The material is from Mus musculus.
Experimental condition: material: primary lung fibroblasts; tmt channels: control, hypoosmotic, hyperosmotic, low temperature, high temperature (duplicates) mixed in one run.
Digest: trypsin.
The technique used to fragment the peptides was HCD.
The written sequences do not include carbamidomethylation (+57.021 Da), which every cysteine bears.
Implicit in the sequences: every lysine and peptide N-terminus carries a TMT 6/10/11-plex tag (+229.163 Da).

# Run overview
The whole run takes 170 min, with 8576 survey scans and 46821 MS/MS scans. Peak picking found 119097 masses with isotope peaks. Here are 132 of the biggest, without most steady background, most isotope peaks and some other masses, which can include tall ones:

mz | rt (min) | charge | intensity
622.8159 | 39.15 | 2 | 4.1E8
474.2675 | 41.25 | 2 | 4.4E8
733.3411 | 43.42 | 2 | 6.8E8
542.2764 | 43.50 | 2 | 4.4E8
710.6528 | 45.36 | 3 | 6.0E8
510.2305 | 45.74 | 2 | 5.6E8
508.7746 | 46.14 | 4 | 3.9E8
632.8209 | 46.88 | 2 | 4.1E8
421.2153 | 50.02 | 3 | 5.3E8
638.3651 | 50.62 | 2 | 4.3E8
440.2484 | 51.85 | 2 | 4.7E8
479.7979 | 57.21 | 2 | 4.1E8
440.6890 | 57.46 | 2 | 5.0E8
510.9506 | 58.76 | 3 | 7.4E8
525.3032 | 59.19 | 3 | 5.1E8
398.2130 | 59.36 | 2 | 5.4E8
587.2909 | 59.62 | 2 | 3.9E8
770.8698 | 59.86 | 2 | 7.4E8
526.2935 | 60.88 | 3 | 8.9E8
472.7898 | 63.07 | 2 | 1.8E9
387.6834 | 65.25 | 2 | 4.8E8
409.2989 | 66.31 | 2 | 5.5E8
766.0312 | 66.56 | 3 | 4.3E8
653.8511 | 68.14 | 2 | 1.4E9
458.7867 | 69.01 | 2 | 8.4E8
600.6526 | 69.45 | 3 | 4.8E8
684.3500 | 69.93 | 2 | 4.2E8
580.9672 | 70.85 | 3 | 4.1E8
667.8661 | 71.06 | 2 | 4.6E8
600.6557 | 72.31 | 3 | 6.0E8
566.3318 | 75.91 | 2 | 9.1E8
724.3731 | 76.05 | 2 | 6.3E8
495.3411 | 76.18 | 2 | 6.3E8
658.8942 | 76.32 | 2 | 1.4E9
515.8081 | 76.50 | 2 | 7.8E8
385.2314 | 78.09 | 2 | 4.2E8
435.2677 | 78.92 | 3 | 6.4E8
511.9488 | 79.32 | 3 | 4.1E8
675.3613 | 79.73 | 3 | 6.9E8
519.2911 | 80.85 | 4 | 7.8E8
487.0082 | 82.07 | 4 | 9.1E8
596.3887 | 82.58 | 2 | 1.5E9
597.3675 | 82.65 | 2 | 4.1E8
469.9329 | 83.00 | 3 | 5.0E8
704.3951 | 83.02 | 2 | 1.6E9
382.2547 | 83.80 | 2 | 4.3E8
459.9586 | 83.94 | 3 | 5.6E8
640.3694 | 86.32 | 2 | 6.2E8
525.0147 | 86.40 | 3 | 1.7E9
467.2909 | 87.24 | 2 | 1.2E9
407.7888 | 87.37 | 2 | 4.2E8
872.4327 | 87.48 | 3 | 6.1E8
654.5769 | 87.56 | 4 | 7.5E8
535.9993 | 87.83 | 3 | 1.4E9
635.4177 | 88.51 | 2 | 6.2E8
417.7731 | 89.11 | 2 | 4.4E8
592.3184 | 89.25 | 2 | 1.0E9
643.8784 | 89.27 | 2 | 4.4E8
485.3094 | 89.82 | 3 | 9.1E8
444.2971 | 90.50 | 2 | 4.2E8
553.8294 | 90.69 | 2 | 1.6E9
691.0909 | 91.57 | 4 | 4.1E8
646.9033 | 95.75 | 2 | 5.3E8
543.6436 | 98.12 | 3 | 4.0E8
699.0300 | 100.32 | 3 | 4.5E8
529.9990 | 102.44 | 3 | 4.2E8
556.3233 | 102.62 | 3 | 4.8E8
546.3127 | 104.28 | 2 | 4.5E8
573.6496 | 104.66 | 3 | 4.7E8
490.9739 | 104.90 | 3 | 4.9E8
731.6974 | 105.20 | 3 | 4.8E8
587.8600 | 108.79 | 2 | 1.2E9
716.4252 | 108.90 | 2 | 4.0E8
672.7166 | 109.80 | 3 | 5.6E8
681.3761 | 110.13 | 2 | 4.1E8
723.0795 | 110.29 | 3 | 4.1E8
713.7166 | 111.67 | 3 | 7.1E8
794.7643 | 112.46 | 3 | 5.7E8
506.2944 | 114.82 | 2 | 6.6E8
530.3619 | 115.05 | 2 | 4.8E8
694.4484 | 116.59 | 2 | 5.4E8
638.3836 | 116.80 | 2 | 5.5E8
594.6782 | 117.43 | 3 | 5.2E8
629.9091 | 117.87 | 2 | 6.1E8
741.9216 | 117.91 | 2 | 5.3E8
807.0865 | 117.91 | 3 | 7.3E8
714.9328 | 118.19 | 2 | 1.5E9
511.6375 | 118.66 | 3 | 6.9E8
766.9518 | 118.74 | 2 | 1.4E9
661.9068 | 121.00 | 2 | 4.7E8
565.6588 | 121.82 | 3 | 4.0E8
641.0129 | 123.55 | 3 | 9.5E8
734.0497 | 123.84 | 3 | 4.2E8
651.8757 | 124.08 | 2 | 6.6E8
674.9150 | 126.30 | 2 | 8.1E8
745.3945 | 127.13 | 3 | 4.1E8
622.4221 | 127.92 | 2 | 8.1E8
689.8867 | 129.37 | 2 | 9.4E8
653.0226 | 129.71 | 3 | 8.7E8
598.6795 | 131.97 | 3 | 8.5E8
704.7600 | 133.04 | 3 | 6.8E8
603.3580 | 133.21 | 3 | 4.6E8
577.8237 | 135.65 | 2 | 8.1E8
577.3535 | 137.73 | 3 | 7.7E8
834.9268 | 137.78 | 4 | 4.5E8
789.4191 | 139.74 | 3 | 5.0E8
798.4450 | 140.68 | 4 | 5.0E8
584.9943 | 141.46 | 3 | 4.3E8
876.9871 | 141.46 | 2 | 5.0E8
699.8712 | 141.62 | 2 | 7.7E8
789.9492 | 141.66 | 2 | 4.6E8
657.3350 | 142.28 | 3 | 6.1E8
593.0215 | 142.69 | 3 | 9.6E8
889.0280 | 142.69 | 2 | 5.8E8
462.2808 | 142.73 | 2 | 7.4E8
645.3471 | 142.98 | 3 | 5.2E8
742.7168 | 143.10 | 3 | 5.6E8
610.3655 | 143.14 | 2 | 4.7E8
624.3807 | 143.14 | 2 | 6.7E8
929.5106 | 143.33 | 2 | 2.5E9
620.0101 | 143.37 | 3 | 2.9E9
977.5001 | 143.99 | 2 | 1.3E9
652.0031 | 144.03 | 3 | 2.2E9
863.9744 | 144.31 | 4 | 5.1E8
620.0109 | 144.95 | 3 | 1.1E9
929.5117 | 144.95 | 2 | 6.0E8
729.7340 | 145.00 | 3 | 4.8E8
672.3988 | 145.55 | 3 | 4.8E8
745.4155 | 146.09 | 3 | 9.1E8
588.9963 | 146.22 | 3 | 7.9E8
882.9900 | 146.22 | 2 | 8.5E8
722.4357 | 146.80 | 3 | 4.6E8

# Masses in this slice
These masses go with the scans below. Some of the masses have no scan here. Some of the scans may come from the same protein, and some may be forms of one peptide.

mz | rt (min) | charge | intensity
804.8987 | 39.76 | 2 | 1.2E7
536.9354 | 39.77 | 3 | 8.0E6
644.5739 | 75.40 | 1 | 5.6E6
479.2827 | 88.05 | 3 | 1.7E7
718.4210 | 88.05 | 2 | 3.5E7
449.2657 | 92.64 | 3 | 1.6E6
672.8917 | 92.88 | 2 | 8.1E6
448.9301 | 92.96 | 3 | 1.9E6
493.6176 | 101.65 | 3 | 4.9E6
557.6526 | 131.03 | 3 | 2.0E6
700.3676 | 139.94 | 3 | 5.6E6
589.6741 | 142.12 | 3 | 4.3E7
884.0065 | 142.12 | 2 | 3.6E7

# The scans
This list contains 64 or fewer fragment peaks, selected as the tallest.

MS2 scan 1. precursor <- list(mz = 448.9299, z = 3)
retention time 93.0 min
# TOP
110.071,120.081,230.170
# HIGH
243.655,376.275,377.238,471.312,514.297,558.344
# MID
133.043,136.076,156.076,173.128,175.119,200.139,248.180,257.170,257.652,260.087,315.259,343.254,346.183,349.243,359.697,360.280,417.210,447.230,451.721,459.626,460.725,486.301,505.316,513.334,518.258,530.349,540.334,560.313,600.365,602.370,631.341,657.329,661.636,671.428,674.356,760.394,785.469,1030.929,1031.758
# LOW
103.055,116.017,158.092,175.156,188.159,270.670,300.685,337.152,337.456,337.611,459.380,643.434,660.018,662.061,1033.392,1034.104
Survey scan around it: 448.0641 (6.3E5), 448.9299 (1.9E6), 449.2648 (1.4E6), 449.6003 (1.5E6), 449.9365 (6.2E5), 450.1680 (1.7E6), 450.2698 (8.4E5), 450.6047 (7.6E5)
Marked peaks:
  158.092 y1-NH3
  175.119 y1
  230.170 cleaved tag
  315.259 a1
  343.254 b1
  346.183 y3
  447.230 y4
  471.312 b2
  530.349 a3
  540.334 b3-H2O
  558.344 b3
  560.313 y5
  643.434 a4
  657.329 y6-NH3
  671.428 b4
  674.356 y6
  785.469 b5
Suggested sequence: LQSLNLTGNR (secure, 99%)

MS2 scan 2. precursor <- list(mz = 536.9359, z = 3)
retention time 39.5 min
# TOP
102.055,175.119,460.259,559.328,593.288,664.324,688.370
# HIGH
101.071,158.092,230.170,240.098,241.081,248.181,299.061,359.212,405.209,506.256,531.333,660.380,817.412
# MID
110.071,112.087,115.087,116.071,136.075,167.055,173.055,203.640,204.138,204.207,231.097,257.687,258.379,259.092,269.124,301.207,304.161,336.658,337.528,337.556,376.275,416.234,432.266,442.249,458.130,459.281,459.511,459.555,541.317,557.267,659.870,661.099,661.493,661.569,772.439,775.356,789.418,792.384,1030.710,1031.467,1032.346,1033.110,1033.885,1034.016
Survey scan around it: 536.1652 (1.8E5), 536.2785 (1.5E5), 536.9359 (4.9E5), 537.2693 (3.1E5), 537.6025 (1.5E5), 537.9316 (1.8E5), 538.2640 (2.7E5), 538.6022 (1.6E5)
Marked peaks:
  101.071 immonium Q
  102.055 immonium E
  112.087 immonium R-NH3
  158.092 y1-NH3
  175.119 y1
  230.170 cleaved tag
  231.097 internal TE
  241.081 internal EE-H2O
  259.092 internal EE
  304.161 y2
  359.212 b1
  405.209 y3
  432.266 a2
  442.249 b2-H2O
  460.259 b2
  506.256 y4
  531.333 a3
  541.317 b3-H2O
  559.328 b3
  593.288 y5
  660.380 a4
  664.324 y6
  688.370 b4
  775.356 y7-NH3
  789.418 a5
  792.384 y7
  817.412 b5
Suggested sequence: ETVEEQASTTER (secure, 99%)

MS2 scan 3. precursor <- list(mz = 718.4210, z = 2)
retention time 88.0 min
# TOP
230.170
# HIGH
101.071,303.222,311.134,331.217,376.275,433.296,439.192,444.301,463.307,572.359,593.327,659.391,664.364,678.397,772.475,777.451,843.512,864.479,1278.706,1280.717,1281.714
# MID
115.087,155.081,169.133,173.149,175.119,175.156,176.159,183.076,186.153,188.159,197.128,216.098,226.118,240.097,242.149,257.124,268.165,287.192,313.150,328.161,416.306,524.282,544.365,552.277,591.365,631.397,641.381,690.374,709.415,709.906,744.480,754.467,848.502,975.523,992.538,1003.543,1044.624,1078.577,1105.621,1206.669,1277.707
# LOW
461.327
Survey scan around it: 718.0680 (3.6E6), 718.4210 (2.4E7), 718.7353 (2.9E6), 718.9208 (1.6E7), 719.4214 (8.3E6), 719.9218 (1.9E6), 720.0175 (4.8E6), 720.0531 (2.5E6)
Marked peaks:
  101.071 immonium Q
  216.098 internal QS
  230.170 cleaved tag
  242.149 internal LQ
  303.222 a1
  331.217 b1
  376.275 y1
  416.306 a2
  433.296 y2
  444.301 b2
  544.365 a3
  572.359 b3
  593.327 y3
  631.397 a4
  641.381 b4-H2O
  659.391 b4
  664.364 y4
  709.415 prec-H2O++
  709.906 prec-NH3++
  744.480 a5
  754.467 b5-H2O
  772.475 b5
  777.451 y5
  843.512 b6
  864.479 y6
  992.538 y7
  1003.543 b7
  1105.621 y8
Suggested sequence: TLQSLACGK (secure, 99%)

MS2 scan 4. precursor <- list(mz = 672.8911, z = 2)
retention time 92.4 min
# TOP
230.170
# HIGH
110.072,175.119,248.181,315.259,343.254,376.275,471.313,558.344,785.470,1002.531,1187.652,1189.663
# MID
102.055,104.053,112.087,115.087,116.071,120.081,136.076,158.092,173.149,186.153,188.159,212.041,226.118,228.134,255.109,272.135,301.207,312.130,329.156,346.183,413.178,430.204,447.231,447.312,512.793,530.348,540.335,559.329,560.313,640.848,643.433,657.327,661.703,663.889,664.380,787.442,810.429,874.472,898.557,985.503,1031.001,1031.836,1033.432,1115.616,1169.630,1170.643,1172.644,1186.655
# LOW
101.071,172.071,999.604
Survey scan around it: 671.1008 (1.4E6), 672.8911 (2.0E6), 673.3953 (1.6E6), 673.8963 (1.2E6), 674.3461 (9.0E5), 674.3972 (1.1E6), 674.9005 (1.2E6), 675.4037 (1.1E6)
Same neutral mass as scan 1, in a different charge state. Recurring here: scan 1's b1, b2, b3, b5, y1, y3, y4 and y5.
Marked peaks:
  101.071 immonium Q
  112.087 immonium R-NH3
  158.092 y1-NH3
  172.071 internal GN
  175.119 y1
  228.134 internal LN
  230.170 cleaved tag
  272.135 y2-NH3
  315.259 a1
  329.156 y3-NH3
  343.254 b1
  346.183 y3
  430.204 y4-NH3
  447.231 y4
  471.313 b2
  530.348 a3
  540.335 b3-H2O
  558.344 b3
  560.313 y5
  657.327 y6-NH3
  663.889 prec-H2O++
  664.380 prec-NH3++
  785.470 b5
  787.442 y7
  874.472 y8
  898.557 b6
  985.503 y9-NH3
  999.604 b7
  1002.531 y9
Suggested sequence: LQSLNLTGNR (secure, 99%)

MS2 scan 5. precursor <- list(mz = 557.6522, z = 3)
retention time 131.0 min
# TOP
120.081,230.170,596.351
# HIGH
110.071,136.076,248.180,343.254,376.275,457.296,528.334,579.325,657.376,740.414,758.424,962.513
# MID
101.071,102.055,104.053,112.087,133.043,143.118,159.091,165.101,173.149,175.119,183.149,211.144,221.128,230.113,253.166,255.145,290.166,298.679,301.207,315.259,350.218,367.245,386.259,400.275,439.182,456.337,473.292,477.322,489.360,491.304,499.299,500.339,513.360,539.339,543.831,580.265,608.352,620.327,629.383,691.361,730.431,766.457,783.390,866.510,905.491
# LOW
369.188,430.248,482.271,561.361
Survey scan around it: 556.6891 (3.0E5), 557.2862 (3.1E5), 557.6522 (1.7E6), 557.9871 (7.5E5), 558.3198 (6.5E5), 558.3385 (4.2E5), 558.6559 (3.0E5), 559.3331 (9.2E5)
Marked peaks:
  102.055 immonium E
  112.087 immonium R-NH3
  120.081 immonium F
  183.149 internal IP-CO
  211.144 internal IP
  230.113 y2
  230.170 cleaved tag
  290.166 y5-NH3++
  298.679 y5++
  315.259 a1
  343.254 b1
  367.245 internal PLR
  369.188 y3-NH3
  457.296 b2
  482.271 y4-NH3
  499.299 y4
  500.339 a3
  528.334 b3
  579.325 y5-NH3
  596.351 y5
  629.383 a4
  657.376 b4
  730.431 a5
  740.414 b5-H2O
  758.424 b5
  766.457 y7
  905.491 b6
  962.513 b7
Suggested sequence: LNAETFGIPLRPN (secure, 99%)

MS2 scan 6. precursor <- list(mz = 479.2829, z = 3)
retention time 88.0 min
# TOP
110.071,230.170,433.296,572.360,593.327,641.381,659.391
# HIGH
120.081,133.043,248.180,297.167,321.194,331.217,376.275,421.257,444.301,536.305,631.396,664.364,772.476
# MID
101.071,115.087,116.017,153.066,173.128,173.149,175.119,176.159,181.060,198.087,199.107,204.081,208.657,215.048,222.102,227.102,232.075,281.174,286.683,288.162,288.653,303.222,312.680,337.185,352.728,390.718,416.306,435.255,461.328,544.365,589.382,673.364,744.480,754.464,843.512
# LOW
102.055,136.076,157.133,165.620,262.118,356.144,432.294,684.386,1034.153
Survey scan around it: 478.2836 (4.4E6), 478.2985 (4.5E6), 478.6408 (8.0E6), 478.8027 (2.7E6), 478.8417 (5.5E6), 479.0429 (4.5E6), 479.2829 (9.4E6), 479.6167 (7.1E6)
The same neutral mass as scan 3, at another charge and at about the same time. The peaks in common include scan 3's b3, b4, b5, b6, y1, y2, y3 and y4.
Marked peaks:
  101.071 immonium Q
  133.043 immonium C(cam)
  204.081 internal AC-CO
  230.170 cleaved tag
  232.075 internal AC
  288.653 y3-NH3++
  297.167 y3++
  303.222 a1
  331.217 b1
  376.275 y1
  416.306 a2
  433.296 y2
  444.301 b2
  544.365 a3
  572.360 b3
  593.327 y3
  631.396 a4
  641.381 b4-H2O
  659.391 b4
  664.364 y4
  744.480 a5
  754.464 b5-H2O
  772.476 b5
  843.512 b6
Suggested sequence: TLQSLACGK (secure, 99%)

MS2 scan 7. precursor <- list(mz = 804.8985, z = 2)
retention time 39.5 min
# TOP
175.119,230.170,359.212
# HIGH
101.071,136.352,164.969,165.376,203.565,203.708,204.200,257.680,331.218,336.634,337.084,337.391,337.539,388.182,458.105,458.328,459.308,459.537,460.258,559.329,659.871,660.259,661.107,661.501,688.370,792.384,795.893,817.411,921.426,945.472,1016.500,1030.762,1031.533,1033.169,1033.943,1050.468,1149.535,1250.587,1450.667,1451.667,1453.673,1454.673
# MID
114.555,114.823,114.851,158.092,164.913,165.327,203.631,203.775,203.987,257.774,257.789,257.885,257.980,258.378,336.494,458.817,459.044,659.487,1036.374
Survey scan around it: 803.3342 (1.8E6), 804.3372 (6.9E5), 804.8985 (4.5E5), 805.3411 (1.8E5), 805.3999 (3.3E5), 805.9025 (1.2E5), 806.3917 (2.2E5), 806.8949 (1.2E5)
The same neutral mass as scan 2, at another charge and at about the same time. The peaks in common include that scan's b1, b2, b3, b4, b5, y1 and y7.
Marked peaks:
  101.071 immonium Q
  158.092 y1-NH3
  175.119 y1
  230.170 cleaved tag
  331.218 a1
  359.212 b1
  388.182 y3-NH3
  460.258 b2
  559.329 b3
  688.370 b4
  792.384 y7
  795.893 prec-H2O++
  817.411 b5
  921.426 y8
  945.472 b6
  1016.500 b7
  1050.468 y9
  1149.535 y10
  1250.587 y11
Suggested sequence: ETVEEQASTTER (secure, 99%)

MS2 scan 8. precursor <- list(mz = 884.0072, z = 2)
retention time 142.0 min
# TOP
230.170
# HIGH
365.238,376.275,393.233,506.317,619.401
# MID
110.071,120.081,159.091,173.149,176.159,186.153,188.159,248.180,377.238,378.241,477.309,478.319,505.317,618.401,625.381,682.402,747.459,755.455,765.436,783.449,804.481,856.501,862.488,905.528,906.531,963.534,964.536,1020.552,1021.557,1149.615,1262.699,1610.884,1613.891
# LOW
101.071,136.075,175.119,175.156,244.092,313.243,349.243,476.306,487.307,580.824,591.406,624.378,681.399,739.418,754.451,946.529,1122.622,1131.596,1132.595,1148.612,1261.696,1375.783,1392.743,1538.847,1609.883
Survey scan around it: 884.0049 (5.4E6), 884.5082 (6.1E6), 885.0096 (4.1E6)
Marked peaks:
  101.071 immonium Q
  136.075 immonium Y
  159.091 immonium W
  230.170 cleaved tag
  244.092 internal QD
  365.238 a1
  376.275 y1
  393.233 b1
  478.319 a2
  487.307 y2-H2O
  505.317 y2
  506.317 b2
  591.406 a3
  618.401 y3
  619.401 b3
  747.459 b4
  804.481 y4
  862.488 b5
  905.528 y5
  906.531 y5 M+1
  963.534 b6
  964.536 b6 M+1
  1020.552 y6
  1131.596 b7-H2O
  1132.595 b7-NH3
  1148.612 y7
  1149.615 b7
  1261.696 y8
  1262.699 b8
Suggested sequence: YLLQDTWLEK (secure, 99%)

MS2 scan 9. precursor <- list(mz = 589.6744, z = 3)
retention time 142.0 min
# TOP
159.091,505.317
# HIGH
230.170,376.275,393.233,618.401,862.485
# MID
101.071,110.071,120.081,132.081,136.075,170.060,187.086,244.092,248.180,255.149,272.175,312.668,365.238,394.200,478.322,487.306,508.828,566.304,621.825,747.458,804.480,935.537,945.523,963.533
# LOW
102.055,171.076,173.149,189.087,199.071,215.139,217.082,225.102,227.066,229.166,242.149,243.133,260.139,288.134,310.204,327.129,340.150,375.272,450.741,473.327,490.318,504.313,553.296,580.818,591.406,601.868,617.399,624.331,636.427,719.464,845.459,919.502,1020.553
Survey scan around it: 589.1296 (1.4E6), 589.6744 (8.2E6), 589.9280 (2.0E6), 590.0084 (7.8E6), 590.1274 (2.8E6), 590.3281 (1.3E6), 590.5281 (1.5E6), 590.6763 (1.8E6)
Same neutral mass as scan 8, at another charge and at about the same time. Recurring here: scan 8's b4, b5, b6, y1, y2, y3, y4 and y6.
Marked peaks:
  101.071 immonium Q
  102.055 immonium E
  136.075 immonium Y
  159.091 immonium W
  189.087 internal DT-CO
  199.071 internal DT-H2O
  215.139 internal LE-CO
  217.082 internal DT
  230.170 cleaved tag
  242.149 internal LQ
  243.133 internal LE
  244.092 internal QD
  260.139 internal TW-CO
  288.134 internal TW
  365.238 a1
  376.275 y1
  393.233 b1
  478.322 a2
  487.306 y2-H2O
  505.317 y2
  591.406 a3
  618.401 y3
  719.464 a4
  747.458 b4
  804.480 y4
  845.459 b5-NH3
  862.485 b5
  935.537 a6
  945.523 b6-H2O
  963.533 b6
  1020.553 y6
Suggested sequence: YLLQDTWLEK (secure, 99%)

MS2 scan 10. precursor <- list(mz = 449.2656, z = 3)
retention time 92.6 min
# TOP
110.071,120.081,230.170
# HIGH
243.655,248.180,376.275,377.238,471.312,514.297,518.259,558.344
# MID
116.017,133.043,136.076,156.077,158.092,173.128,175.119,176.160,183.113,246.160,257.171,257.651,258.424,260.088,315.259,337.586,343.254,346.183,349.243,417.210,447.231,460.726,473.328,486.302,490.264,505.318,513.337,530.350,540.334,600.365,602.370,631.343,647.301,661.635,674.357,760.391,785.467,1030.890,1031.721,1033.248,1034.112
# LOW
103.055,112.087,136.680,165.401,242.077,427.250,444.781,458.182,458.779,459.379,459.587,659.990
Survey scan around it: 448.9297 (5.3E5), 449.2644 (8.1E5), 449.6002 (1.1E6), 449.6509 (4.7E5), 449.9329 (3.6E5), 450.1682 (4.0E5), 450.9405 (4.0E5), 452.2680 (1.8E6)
Marked peaks:
  112.087 immonium R-NH3
  158.092 y1-NH3
  175.119 y1
  230.170 cleaved tag
  315.259 a1
  343.254 b1
  346.183 y3
  447.231 y4
  471.312 b2
  530.350 a3
  540.334 b3-H2O
  558.344 b3
  674.357 y6
  785.467 b5
Suggested sequence: LQSLNLTGNR with an M+1 precursor (secure, 99%)

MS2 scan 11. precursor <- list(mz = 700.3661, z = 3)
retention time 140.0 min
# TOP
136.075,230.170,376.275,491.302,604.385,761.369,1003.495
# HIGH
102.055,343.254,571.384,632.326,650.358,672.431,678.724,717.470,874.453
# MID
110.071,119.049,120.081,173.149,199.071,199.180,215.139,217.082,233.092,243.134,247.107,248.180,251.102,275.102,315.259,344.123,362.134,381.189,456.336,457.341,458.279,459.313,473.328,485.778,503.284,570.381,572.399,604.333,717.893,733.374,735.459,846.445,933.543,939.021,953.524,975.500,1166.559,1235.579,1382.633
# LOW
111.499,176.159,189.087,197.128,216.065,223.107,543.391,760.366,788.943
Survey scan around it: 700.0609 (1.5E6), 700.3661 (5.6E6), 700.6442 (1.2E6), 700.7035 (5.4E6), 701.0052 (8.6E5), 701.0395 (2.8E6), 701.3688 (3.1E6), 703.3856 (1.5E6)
Marked peaks:
  102.055 immonium E
  136.075 immonium Y
  189.087 internal SE-CO
  199.071 internal SE-H2O
  215.139 internal EL-CO
  217.082 internal SE
  223.107 internal YS-CO
  230.170 cleaved tag
  233.092 internal YS-H2O
  243.134 internal EL
  251.102 internal YS
  315.259 a1
  343.254 b1
  376.275 y1
  491.302 y2
  503.284 b2
  604.333 a3
  604.385 y3
  632.326 b3
  717.470 y4
  733.374 a4
  761.369 b4
  874.453 b5
  933.543 y6
  975.500 a6
  1003.495 b6
  1166.559 b7
  1235.579 b8-H2O
  1382.633 b9
Suggested sequence: LCEELEYSELLDK (probable, 90%)

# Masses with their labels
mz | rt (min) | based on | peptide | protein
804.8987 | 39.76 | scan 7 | ETVEEQASTTER | Cul4b
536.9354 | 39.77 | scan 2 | ETVEEQASTTER | Cul4b
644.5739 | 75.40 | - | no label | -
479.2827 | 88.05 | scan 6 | TLQSLACGK | Cul4b (or a close relative)
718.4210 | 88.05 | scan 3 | TLQSLACGK | Cul4b (or a close relative)
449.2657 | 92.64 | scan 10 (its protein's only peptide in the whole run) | LQSLNLTGNR with an M+1 precursor | Lrrc47 (rests on one peptide)
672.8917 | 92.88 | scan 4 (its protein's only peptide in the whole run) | LQSLNLTGNR | Lrrc47 (rests on one peptide)
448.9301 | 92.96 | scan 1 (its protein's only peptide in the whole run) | LQSLNLTGNR | Lrrc47 (rests on one peptide)
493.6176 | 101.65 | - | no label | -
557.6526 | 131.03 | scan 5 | LNAETFGIPLRPN | Lsm14a
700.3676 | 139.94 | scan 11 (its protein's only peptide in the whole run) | LCEELEYSELLDK | Osbpl3 (rests on one peptide)
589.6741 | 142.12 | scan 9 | YLLQDTWLEK | Ero1a
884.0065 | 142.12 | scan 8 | YLLQDTWLEK | Ero1a

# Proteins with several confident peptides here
- Scans 2, 3, 6 and 7: 2 peptides of Cullin-4B (Cul4b, A2A432). These scans cover residues 838-846 and 887-898 of its 970 residues. 1 of the peptides could also come from a close relative.